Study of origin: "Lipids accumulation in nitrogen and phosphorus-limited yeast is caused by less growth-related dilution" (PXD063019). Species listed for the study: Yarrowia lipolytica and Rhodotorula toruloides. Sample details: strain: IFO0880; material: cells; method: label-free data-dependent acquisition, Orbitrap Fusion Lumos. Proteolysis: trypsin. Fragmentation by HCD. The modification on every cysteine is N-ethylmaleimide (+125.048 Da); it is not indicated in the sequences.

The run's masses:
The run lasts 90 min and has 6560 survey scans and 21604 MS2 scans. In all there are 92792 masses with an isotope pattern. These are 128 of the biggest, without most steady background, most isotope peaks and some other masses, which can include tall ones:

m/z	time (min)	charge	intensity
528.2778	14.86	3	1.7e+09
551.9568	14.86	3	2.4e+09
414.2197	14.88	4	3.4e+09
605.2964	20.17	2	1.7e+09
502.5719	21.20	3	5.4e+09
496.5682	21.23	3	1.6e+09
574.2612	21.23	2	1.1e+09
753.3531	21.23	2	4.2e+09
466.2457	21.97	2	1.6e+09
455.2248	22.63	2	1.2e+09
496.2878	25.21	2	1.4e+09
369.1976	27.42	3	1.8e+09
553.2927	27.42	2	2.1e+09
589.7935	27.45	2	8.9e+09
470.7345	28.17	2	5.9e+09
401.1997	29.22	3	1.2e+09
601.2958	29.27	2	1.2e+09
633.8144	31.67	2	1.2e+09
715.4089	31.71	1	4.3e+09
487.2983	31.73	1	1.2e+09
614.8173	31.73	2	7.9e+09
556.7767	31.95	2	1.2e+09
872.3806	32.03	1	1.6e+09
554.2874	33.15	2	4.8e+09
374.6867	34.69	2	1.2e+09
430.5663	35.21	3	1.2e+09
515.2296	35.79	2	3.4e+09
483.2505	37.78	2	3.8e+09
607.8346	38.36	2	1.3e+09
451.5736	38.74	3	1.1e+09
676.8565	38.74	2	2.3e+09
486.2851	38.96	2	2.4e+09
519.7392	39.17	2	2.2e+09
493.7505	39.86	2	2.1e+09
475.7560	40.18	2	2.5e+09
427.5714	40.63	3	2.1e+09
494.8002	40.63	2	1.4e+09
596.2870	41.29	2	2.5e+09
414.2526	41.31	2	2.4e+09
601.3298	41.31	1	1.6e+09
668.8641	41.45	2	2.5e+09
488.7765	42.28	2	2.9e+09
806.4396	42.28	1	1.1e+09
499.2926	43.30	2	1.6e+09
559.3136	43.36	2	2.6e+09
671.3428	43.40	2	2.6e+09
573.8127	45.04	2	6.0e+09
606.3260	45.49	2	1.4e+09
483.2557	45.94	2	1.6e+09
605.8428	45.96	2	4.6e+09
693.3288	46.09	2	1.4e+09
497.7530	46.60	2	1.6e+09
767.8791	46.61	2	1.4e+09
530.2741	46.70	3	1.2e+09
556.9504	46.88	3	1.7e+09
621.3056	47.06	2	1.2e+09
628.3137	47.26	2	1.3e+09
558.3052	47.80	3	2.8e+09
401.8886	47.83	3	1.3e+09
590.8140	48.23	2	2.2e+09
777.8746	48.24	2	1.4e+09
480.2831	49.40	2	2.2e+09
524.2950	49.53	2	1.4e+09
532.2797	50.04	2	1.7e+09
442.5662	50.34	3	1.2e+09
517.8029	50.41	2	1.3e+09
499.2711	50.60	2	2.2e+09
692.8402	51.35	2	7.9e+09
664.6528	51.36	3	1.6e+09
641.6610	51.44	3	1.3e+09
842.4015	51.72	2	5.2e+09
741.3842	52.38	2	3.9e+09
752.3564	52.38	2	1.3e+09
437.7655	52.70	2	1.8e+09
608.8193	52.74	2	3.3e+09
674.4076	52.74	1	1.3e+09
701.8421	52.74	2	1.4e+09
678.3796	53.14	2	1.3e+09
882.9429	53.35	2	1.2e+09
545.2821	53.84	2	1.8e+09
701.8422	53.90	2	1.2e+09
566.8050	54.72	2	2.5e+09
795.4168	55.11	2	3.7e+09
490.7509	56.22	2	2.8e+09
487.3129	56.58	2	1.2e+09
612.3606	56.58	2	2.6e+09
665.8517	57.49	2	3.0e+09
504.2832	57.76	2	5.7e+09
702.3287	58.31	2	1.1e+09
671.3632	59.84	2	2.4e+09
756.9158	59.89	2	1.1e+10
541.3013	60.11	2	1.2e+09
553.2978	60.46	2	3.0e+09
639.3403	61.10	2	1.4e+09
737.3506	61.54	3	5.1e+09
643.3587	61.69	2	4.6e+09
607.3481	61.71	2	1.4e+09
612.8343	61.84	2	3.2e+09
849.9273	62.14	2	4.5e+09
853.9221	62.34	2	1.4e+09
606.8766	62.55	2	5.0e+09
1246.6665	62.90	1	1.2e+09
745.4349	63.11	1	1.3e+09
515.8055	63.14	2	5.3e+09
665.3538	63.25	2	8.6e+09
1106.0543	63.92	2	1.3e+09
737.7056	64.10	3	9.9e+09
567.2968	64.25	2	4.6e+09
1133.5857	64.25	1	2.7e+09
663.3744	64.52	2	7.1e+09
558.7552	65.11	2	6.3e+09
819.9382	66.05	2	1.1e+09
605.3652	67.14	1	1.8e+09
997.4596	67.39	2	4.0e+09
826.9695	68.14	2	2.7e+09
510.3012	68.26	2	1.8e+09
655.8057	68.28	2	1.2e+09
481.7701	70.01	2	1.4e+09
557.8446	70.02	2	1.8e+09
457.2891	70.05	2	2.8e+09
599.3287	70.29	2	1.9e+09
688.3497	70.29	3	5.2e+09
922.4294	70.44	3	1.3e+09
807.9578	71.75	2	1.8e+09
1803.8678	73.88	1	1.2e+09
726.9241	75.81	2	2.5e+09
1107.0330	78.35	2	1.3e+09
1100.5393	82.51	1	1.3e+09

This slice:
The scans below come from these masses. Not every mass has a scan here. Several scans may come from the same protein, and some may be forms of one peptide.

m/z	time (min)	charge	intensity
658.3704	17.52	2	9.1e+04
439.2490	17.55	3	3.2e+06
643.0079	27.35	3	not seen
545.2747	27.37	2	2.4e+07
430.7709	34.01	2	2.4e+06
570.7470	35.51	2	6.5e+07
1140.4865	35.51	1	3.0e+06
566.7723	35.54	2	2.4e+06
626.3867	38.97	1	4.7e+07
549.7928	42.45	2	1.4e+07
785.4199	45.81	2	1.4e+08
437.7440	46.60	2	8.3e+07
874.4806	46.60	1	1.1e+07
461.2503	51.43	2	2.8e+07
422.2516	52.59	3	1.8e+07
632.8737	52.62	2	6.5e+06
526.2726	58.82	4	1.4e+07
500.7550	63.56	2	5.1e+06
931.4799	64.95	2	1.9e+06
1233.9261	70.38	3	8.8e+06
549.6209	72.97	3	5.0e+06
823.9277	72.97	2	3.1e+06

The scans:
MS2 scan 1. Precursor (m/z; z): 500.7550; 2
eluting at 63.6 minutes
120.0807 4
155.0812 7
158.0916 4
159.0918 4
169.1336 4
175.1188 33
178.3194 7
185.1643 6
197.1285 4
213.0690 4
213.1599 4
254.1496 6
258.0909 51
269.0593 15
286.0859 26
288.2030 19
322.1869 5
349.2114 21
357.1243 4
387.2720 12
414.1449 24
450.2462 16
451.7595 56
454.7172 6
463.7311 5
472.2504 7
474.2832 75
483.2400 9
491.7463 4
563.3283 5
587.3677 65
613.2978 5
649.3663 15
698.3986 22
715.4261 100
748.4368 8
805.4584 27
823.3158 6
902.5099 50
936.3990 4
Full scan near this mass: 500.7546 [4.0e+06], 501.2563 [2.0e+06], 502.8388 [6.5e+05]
Proposed peptide: GCQIWLR
Reliability: firm
From: Ribosomal protein L16p/L10e-domain containing protein (AAT19DRAFT_13318, A0A2T0AE58)
Peak assignments:
* 175.12 = y(1) +R
* 288.20 = y(2) +L
* 474.28 = y(3) +W
* 587.37 = y(4) +I
* 715.43 = y(5) +Q
* 472.25 = y(6)++ +C
* 286.09 = b(2) +GC
* 414.14 = b(3) +Q
* 158.09 = y(1)-NH3
* 698.40 = y(5)-NH3
* 463.73 = y(6)-NH3++
* 258.09 = a(2)
* 491.75 = prec-H2O++
* 357.12 = internal-CQ
* 159.09 = imm(W)

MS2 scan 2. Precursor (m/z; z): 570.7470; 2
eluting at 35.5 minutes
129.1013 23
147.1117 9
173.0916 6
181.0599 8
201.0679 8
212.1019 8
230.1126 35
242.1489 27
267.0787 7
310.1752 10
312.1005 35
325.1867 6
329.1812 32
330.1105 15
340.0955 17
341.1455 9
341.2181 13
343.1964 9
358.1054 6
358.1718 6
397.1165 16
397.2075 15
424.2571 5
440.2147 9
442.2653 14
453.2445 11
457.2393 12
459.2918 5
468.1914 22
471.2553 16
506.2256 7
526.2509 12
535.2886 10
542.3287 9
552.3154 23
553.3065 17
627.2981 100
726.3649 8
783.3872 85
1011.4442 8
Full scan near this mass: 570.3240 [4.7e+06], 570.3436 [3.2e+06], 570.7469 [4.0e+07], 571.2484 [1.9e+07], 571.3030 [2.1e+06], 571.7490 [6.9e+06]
Proposed peptide: ECGVTESYK
Reliability: firm
From: CCT-beta (AAT19DRAFT_8410, A0A2T0AH70)
Peak assignments:
* 147.11 = y(1) +K
* 310.18 = y(2) +Y
* 397.21 = y(3) +S
* 526.25 = y(4) +E
* 627.30 = y(5) +T
* 726.36 = y(6) +V
* 783.39 = y(7) +G
* 1011.44 = y(8) +C
* 506.23 = y(8)++
* 358.11 = b(2) +EC
* 129.10 = y(1)-H2O
* 340.10 = b(2)-H2O
* 397.12 = b(3)-H2O
* 330.11 = a(2)

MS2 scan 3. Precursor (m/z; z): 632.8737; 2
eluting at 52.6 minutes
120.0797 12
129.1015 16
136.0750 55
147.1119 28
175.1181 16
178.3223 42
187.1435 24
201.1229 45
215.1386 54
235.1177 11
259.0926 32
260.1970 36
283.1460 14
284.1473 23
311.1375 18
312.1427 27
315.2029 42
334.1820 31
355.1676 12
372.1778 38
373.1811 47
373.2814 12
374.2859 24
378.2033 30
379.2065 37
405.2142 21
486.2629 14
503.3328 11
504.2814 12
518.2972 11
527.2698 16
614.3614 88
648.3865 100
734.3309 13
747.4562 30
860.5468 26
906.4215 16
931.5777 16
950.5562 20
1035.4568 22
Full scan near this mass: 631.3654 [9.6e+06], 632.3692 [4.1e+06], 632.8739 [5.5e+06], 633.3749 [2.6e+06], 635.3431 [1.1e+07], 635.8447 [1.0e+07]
Proposed peptide: LGYALVPHVPAK
Reliability: firm
From: Ribosomal protein L16p/L10e-domain containing protein (AAT19DRAFT_13318, A0A2T0AE58)
Peak assignments:
* 147.11 = y(1) +K
* 315.20 = y(3) +PA
* 648.39 = y(6) +PHV
* 747.46 = y(7) +V
* 860.55 = y(8) +L
* 931.58 = y(9) +A
* 334.18 = b(3) +LGY
* 405.21 = b(4) +A
* 518.30 = b(5) +L
* 950.56 = b(9)
* 129.10 = y(1)-H2O
* 201.12 = y(2)-NH3
* 136.08 = imm(Y)

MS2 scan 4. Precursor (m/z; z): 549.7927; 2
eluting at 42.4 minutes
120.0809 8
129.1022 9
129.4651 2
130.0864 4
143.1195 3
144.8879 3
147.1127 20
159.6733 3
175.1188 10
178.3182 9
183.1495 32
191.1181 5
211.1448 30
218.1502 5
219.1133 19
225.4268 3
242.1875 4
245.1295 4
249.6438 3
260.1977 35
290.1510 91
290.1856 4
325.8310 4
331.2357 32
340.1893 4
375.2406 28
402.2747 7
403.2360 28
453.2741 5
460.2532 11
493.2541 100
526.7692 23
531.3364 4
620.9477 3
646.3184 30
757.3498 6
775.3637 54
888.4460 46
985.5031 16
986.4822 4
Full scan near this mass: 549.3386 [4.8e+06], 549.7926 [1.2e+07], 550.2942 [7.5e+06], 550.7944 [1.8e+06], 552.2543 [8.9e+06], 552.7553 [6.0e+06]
Proposed peptide: LPIEGEGIDR
Reliability: firm
From: BY PROTMAP: gi|647395809|emb|CDR37525.1| RHTO0S02e15984g1_1 [Rhodosporidium toruloides] (FGENESH: predicted gene_5.3, A0A0K3CDD7)
Peak assignments:
* 175.12 = y(1) +R
* 290.15 = y(2) +D
* 403.24 = y(3) +I
* 460.25 = y(4) +G
* 646.32 = y(6) +GE
* 775.36 = y(7) +E
* 888.45 = y(8) +I
* 985.50 = y(9) +P
* 493.25 = y(9)++
* 211.14 = b(2) +LP
* 453.27 = b(4) +IE
* 757.35 = y(7)-H2O
* 183.15 = a(2)
* 340.19 = internal-PIE

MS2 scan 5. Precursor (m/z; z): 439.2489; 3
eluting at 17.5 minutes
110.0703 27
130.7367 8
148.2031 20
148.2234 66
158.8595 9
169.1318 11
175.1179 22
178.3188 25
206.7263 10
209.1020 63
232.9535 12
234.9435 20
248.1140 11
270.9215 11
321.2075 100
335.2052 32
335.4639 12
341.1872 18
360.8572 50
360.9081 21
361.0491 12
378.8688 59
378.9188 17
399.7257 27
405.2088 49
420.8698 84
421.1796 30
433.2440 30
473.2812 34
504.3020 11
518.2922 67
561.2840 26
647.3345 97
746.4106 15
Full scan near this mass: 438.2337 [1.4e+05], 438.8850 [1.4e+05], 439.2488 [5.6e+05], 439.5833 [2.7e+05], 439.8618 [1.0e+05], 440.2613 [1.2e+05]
Proposed peptide: STRKPVELTER
Reliability: firm
From: Coatomer subunit gamma (FGENESH: predicted gene_5.326, A0A0K3CEE4)
Peak assignments:
* 175.12 = y(1) +R
* 405.21 = y(3) +TE
* 518.29 = y(4) +L
* 647.33 = y(5) +E
* 473.28 = b(4)
* 335.21 = b(6)++ +PV
* 399.73 = b(7)++ +E
* 433.24 = prec-H2O+++

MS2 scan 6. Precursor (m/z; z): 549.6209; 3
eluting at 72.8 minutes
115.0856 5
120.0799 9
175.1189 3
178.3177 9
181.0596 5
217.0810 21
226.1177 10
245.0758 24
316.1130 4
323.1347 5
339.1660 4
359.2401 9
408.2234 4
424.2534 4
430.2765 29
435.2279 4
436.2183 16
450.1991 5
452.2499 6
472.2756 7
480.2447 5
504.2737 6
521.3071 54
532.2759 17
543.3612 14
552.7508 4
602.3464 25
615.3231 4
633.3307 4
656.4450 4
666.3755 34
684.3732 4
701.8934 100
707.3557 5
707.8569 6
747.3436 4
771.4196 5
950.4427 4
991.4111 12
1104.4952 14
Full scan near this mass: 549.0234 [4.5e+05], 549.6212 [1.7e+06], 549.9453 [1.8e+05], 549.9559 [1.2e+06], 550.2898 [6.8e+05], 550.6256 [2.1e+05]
Proposed peptide: DEAQFREDLLAIAR
Reliability: firm
From: CCT-beta (AAT19DRAFT_8410, A0A2T0AH70)
Peak assignments:
* 175.12 = y(1) +R
* 359.24 = y(3) +IA
* 430.28 = y(4) +A
* 543.36 = y(5) +L
* 656.45 = y(6) +L
* 602.35 = y(10)++
* 666.38 = y(11)++ +Q
* 701.89 = y(12)++ +A
* 245.08 = b(2) +DE
* 316.11 = b(3) +A
* 747.34 = b(6) +QFR
* 991.41 = b(8) +ED
* 1104.50 = b(9) +L
* 552.75 = b(9)++
* 217.08 = a(2)
* 120.08 = imm(F)

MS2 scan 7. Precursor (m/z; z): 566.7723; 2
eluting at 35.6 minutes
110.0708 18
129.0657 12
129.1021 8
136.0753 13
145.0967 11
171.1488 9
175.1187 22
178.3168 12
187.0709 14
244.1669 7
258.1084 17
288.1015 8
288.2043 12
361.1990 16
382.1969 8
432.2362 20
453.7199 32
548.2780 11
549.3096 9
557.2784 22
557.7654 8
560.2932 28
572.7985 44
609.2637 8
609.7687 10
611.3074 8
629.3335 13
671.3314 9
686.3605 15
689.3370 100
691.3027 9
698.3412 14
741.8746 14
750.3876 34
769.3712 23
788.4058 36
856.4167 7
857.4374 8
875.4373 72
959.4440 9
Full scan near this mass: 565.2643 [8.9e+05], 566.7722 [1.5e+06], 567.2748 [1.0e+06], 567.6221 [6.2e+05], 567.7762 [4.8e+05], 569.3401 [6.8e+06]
Proposed peptide: AGESVEQAWR
Reliability: firm
From: Nonribosomal peptide synthetase 4 (FGENESH: predicted gene_4.84, A0A0K3CCY9)
Peak assignments:
* 175.12 = y(1) +R
* 361.20 = y(2) +W
* 432.24 = y(3) +A
* 560.29 = y(4) +Q
* 689.34 = y(5) +E
* 788.41 = y(6) +V
* 875.44 = y(7) +S
* 129.07 = b(2) +AG
* 258.11 = b(3) +E
* 671.33 = y(5)-H2O
* 557.77 = prec-H2O++
* 187.07 = internal-GE

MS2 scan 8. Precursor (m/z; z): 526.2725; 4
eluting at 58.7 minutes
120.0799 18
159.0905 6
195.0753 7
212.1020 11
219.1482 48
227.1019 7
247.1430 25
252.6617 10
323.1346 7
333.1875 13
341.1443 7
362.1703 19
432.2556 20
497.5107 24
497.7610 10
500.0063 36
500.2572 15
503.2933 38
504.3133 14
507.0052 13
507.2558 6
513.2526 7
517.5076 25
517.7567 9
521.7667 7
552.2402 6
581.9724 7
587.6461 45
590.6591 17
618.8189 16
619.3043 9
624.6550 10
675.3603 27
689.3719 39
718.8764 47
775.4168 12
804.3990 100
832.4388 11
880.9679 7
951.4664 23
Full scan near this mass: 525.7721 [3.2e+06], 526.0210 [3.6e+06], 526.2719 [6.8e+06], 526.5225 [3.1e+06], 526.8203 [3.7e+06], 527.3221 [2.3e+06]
Proposed peptide: NPEPNLSLCRPNHPFLK selected as M+1
Reliability: firm
From: Symplekin tight junction protein C terminal-domain containing protein (FGENESH: predicted gene_9.101, A0A0K3CGS5)
Peak assignments:
* 504.31 = y(4)
* 252.66 = y(4)++
* 618.82 = y(9)++
* 675.36 = y(10)++ +L
* 718.88 = y(11)++ +S
* 775.42 = y(12)++ +L
* 832.44 = y(13)++ +N
* 880.97 = y(14)++ +P
* 587.65 = y(14)+++
* 497.51 = y(16)++++ +PE
* 212.10 = b(2) +NP
* 341.14 = b(3) +E
* 552.24 = b(5) +PN
* 195.08 = b(2)-NH3
* 323.13 = b(3)-H2O
* 521.77 = prec-NH3++++
* 120.08 = imm(F)
* 497.76 = y(16)++++ M+1

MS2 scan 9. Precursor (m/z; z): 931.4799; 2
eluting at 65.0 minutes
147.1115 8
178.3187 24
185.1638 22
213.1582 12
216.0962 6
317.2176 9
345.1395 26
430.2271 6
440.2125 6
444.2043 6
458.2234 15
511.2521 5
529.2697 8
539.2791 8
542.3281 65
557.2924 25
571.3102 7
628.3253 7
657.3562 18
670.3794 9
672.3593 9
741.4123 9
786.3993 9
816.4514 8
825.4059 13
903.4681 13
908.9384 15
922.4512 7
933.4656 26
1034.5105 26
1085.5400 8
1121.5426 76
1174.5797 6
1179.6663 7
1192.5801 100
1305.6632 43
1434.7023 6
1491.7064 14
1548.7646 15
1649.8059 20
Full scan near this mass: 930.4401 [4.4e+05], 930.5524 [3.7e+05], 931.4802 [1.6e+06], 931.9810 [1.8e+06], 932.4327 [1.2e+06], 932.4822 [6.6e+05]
Proposed peptide: LVTGGEIASTFEDPQAVK
Reliability: firm
From: CCT-beta (AAT19DRAFT_8410, A0A2T0AH70)
Peak assignments:
* 147.11 = y(1) +K
* 317.22 = y(3) +AV
* 542.33 = y(5) +PQ
* 657.36 = y(6) +D
* 786.40 = y(7) +E
* 933.47 = y(8) +F
* 1034.51 = y(9) +T
* 1121.54 = y(10) +S
* 1192.58 = y(11) +A
* 1305.66 = y(12) +I
* 1434.70 = y(13) +E
* 1548.76 = y(15) +GG
* 1649.81 = y(16) +T
* 825.41 = y(16)++
* 213.16 = b(2) +LV
* 557.29 = b(6)
* 670.38 = b(7) +I
* 741.41 = b(8) +A
* 1174.58 = y(11)-H2O
* 539.28 = b(6)-H2O
* 185.16 = a(2)
* 216.10 = internal-TGG
* 345.14 = internal-TGGE

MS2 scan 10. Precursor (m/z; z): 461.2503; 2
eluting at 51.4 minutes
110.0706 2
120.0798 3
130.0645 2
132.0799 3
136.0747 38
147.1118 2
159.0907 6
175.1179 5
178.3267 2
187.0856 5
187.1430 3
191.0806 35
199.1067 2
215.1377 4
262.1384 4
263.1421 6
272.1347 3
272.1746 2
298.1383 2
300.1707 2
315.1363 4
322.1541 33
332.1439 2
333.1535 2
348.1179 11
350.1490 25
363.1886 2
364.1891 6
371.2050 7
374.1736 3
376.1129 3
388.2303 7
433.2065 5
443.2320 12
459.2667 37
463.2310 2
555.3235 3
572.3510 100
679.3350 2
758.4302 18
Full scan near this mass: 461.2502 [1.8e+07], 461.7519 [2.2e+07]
Proposed peptide: YWLAVNR
Reliability: firm
From: Nonribosomal peptide synthetase 4 (FGENESH: predicted gene_4.84, A0A0K3CCY9)
Peak assignments:
* 175.12 = y(1) +R
* 388.23 = y(3) +VN
* 459.27 = y(4) +A
* 572.35 = y(5) +L
* 758.43 = y(6) +W
* 350.15 = b(2) +YW
* 463.23 = b(3) +L
* 272.13 = y(2)-NH3
* 371.21 = y(3)-NH3
* 555.32 = y(5)-NH3
* 322.15 = a(2)
* 272.17 = internal-WL-CO
* 300.17 = internal-WL
* 136.07 = imm(Y)
* 159.09 = imm(W)

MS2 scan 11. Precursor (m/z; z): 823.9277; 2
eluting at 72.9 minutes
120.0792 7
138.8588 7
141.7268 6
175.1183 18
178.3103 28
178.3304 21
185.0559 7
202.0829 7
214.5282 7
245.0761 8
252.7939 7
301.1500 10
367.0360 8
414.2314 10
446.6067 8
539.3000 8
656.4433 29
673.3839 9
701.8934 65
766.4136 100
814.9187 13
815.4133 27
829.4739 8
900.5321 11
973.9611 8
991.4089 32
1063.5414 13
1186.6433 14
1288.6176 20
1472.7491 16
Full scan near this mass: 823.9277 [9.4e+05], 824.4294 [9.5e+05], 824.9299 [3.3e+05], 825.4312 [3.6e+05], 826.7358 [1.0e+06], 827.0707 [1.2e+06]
Same neutral mass as scan 6, in a different charge state and at about the same time. Recurring here: that scan's b(2), b(8), y(1), y(6) and y(12)++.
Proposed peptide: DEAQFREDLLAIAR
Reliability: good
From: CCT-beta (AAT19DRAFT_8410, A0A2T0AH70)
Peak assignments:
* 175.12 = y(1) +R
* 656.44 = y(6)
* 701.89 = y(12)++
* 766.41 = y(13)++ +E
* 245.08 = b(2) +DE
* 991.41 = b(8)
* 1288.62 = b(11) +LLA
* 814.92 = prec-H2O++
* 815.41 = prec-NH3++
* 120.08 = imm(F)

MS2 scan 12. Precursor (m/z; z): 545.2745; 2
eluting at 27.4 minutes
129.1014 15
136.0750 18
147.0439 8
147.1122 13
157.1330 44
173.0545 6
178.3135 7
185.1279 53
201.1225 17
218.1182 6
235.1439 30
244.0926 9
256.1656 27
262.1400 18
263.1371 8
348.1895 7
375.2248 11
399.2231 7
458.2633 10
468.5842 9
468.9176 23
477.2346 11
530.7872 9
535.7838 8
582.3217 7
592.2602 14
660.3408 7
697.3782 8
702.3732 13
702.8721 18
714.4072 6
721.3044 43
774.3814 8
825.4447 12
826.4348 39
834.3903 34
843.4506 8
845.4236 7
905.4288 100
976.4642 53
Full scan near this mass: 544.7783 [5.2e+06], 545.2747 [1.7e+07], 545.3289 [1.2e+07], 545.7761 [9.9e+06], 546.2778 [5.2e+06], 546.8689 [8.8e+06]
Proposed peptide: IAALEDESNK
Reliability: firm
From: Symplekin tight junction protein C terminal-domain containing protein (FGENESH: predicted gene_9.101, A0A0K3CGS5)
Peak assignments:
* 147.11 = y(1) +K
* 348.19 = y(3) +SN
* 477.23 = y(4) +E
* 592.26 = y(5) +D
* 721.30 = y(6) +E
* 834.39 = y(7) +L
* 905.43 = y(8) +A
* 976.46 = y(9) +A
* 185.13 = b(2) +IA
* 256.17 = b(3) +A
* 129.10 = y(1)-H2O
* 157.13 = a(2)

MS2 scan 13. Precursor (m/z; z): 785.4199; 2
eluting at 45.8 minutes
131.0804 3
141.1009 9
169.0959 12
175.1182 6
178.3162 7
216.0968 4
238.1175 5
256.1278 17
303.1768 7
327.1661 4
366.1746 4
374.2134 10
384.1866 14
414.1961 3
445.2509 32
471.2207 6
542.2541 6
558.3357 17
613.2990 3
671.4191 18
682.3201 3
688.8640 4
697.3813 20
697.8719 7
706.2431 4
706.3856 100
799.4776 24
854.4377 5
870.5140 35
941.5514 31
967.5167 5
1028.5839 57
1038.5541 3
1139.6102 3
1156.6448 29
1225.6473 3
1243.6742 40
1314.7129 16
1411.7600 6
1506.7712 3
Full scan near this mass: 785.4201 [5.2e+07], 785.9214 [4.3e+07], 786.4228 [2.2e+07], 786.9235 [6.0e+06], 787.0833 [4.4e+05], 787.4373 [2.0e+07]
Proposed peptide: SAPASQSAAQLIAAQR
Reliability: firm
From: RHTO0S17e00782g1_1 (RHTO0S_17e00782g, A0A061BED6)
Peak assignments:
* 175.12 = y(1) +R
* 303.18 = y(2) +Q
* 374.21 = y(3) +A
* 445.25 = y(4) +A
* 558.34 = y(5) +I
* 671.42 = y(6) +L
* 799.48 = y(7) +Q
* 870.51 = y(8) +A
* 941.55 = y(9) +A
* 1028.58 = y(10) +S
* 1156.64 = y(11) +Q
* 1243.67 = y(12) +S
* 1314.71 = y(13) +A
* 1411.76 = y(14) +P
* 706.39 = y(14)++
* 256.13 = b(3) +SAP
* 327.17 = b(4) +A
* 414.20 = b(5) +S
* 542.25 = b(6) +Q
* 1139.61 = y(11)-NH3
* 697.38 = y(14)-H2O++
* 697.87 = y(14)-NH3++
* 238.12 = b(3)-H2O
* 682.32 = b(8)-H2O
* 131.08 = a(2)
* 141.10 = internal-AP-CO
* 169.10 = internal-AP
* 216.10 = internal-SQ
* 384.19 = internal-PASQ
* 471.22 = internal-PASQS

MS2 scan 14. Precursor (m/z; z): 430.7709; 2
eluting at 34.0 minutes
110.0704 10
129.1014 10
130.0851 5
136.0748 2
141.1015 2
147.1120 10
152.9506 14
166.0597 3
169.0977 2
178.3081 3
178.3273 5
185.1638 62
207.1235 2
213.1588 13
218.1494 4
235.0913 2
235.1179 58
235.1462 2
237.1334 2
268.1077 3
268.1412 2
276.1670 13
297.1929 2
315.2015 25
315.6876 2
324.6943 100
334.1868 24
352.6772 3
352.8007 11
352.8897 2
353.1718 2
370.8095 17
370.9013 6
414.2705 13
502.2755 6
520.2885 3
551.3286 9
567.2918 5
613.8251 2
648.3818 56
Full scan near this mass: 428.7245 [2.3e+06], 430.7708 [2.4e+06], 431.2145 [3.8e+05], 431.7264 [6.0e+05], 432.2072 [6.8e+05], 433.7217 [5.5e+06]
Compared with scan 3, this peptide measures about 404.21 Da lighter. Recurring here: scan 3's y(1), y(3) and y(6).
Proposed peptide: LVPHVPAK
Reliability: firm
From: Ribosomal protein L16p/L10e-domain containing protein (AAT19DRAFT_13318, A0A2T0AE58)
Peak assignments:
* 147.11 = y(1) +K
* 218.15 = y(2) +A
* 315.20 = y(3) +P
* 414.27 = y(4) +V
* 551.33 = y(5) +H
* 276.17 = y(5)++
* 648.38 = y(6) +P
* 324.69 = y(6)++
* 213.16 = b(2) +LV
* 129.10 = y(1)-H2O
* 130.09 = y(1)-NH3
* 297.19 = y(3)-H2O
* 185.16 = a(2)
* 141.10 = internal-PA-CO
* 169.10 = internal-PA
* 207.12 = internal-PH-CO
* 235.12 = internal-PH
* 237.13 = internal-HV
* 334.19 = internal-VPH
* 502.28 = internal-PHVPA
* 110.07 = imm(H)

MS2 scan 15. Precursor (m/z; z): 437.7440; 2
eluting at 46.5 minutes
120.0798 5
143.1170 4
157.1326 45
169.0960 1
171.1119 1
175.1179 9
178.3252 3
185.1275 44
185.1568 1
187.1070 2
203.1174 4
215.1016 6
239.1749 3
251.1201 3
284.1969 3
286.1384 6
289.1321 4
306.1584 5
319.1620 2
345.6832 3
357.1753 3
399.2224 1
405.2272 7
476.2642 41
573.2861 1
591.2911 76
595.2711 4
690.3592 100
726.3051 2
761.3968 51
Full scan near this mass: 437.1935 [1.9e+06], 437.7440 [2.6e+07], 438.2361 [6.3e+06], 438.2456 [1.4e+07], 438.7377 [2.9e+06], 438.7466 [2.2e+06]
Proposed peptide: LAVDAVMR
Reliability: firm
From: CCT-beta (AAT19DRAFT_8410, A0A2T0AH70)
Peak assignments:
* 175.12 = y(1) +R
* 306.16 = y(2) +M
* 405.23 = y(3) +V
* 476.26 = y(4) +A
* 591.29 = y(5) +D
* 690.36 = y(6) +V
* 345.68 = y(6)++
* 761.40 = y(7) +A
* 185.13 = b(2) +LA
* 284.20 = b(3) +V
* 399.22 = b(4) +D
* 289.13 = y(2)-NH3
* 573.29 = y(5)-H2O
* 157.13 = a(2)
* 143.12 = internal-AV-CO
* 171.11 = internal-AV
* 187.11 = internal-VD-CO
* 215.10 = internal-VD
* 286.14 = internal-AVD
* 357.18 = internal-AVDA

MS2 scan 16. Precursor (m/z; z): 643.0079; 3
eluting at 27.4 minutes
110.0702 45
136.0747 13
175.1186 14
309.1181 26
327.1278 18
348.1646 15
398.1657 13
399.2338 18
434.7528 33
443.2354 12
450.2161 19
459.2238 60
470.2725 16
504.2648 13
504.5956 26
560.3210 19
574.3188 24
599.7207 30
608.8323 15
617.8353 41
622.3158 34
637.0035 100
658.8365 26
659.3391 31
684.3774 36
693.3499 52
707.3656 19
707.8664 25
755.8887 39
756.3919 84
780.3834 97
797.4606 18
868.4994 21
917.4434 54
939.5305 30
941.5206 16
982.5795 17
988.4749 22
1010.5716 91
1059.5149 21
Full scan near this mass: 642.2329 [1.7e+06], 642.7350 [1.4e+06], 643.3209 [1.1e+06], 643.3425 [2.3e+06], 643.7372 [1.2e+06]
Proposed peptide: RATNLQLAAAHSASTASTR
Reliability: firm
From: BY PROTMAP: gi|647395809|emb|CDR37525.1| RHTO0S02e15984g1_1 [Rhodosporidium toruloides] (FGENESH: predicted gene_5.3, A0A0K3CDD7)
Peak assignments:
* 175.12 = y(1) +R
* 622.32 = y(6)
* 693.35 = y(7) +A
* 780.38 = y(8) +S
* 917.44 = y(9) +H
* 459.22 = y(9)++
* 988.47 = y(10) +A
* 1059.51 = y(11) +A
* 443.24 = b(4)
* 684.38 = b(6) +LQ
* 797.46 = b(7) +L
* 399.23 = b(7)++
* 868.50 = b(8) +A
* 434.75 = b(8)++
* 939.53 = b(9) +A
* 470.27 = b(9)++
* 1010.57 = b(10) +A
* 574.32 = b(11)++ +H
* 617.84 = b(12)++ +S
* 450.22 = y(9)-H2O++
* 608.83 = b(12)-H2O++
* 982.58 = a(10)
* 637.00 = prec-H2O+++
* 110.07 = imm(H)

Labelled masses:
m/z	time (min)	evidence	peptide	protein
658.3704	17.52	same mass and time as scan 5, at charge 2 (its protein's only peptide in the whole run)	STRKPVELTER	Coatomer subunit gamma (A0A0K3CEE4) (rests on one peptide)
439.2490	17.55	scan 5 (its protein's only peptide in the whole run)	STRKPVELTER	Coatomer subunit gamma (A0A0K3CEE4) (rests on one peptide)
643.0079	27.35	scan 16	RATNLQLAAAHSASTASTR	BY PROTMAP: gi|647395809|emb|CDR37525.1| RHTO0S02e15984g1_1 [Rhodosporidium toruloides] (A0A0K3CDD7)
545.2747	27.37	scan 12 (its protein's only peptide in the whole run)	IAALEDESNK	Symplekin tight junction protein C terminal-domain containing protein (A0A0K3CGS5) (rests on one peptide)
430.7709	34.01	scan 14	LVPHVPAK	Ribosomal protein L16p/L10e-domain containing protein (A0A2T0AE58)
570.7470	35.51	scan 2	ECGVTESYK	CCT-beta (A0A2T0AH70)
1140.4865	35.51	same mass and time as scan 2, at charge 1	ECGVTESYK	CCT-beta (A0A2T0AH70)
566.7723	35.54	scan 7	AGESVEQAWR	Nonribosomal peptide synthetase 4 (A0A0K3CCY9)
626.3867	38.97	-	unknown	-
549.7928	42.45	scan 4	LPIEGEGIDR	BY PROTMAP: gi|647395809|emb|CDR37525.1| RHTO0S02e15984g1_1 [Rhodosporidium toruloides] (A0A0K3CDD7)
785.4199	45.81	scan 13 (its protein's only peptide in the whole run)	SAPASQSAAQLIAAQR	RHTO0S17e00782g1_1 (A0A061BED6) (rests on one peptide)
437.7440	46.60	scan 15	LAVDAVMR	CCT-beta (A0A2T0AH70)
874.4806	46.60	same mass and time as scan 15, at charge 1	LAVDAVMR	CCT-beta (A0A2T0AH70)
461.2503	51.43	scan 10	YWLAVNR	Nonribosomal peptide synthetase 4 (A0A0K3CCY9)
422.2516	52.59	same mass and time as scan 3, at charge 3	LGYALVPHVPAK	Ribosomal protein L16p/L10e-domain containing protein (A0A2T0AE58)
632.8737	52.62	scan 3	LGYALVPHVPAK	Ribosomal protein L16p/L10e-domain containing protein (A0A2T0AE58)
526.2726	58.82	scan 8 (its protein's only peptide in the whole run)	NPEPNLSLCRPNHPFLK selected as M+1	Symplekin tight junction protein C terminal-domain containing protein (A0A0K3CGS5) (rests on one peptide)
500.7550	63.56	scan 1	GCQIWLR	Ribosomal protein L16p/L10e-domain containing protein (A0A2T0AE58)
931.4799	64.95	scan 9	LVTGGEIASTFEDPQAVK	CCT-beta (A0A2T0AH70)
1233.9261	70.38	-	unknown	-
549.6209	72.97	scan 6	DEAQFREDLLAIAR	CCT-beta (A0A2T0AH70)
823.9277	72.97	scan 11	DEAQFREDLLAIAR	CCT-beta (A0A2T0AH70)

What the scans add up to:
- Scans 1, 3 and 14: 3 peptides of Ribosomal protein L16p/L10e-domain containing protein (AAT19DRAFT_13318, A0A2T0AE58). These scans cover residues 115-121 and 218-229 of its 256 residues.
- Scans 2, 6, 9, 11 and 15: 4 peptides of CCT-beta (AAT19DRAFT_8410, A0A2T0AH70). These scans cover residues 145-158, 176-183, 319-336 and 484-492 of its 525 residues.
- Scans 4 and 16: 2 peptides of BY PROTMAP: gi|647395809|emb|CDR37525.1| RHTO0S02e15984g1_1 [Rhodosporidium toruloides] (FGENESH: predicted gene_5.3, A0A0K3CDD7). These scans cover residues 423-432 and 615-633 of its 1122 residues.
- Scans 7 and 10: 2 peptides of Nonribosomal peptide synthetase 4 (FGENESH: predicted gene_4.84, A0A0K3CCY9). These scans cover residues 513-522 and 794-800 of its 1518 residues.
- Scans 8 and 12: 2 peptides of Symplekin tight junction protein C terminal-domain containing protein (FGENESH: predicted gene_9.101, A0A0K3CGS5). These scans cover residues 141-167 of its 1040 residues.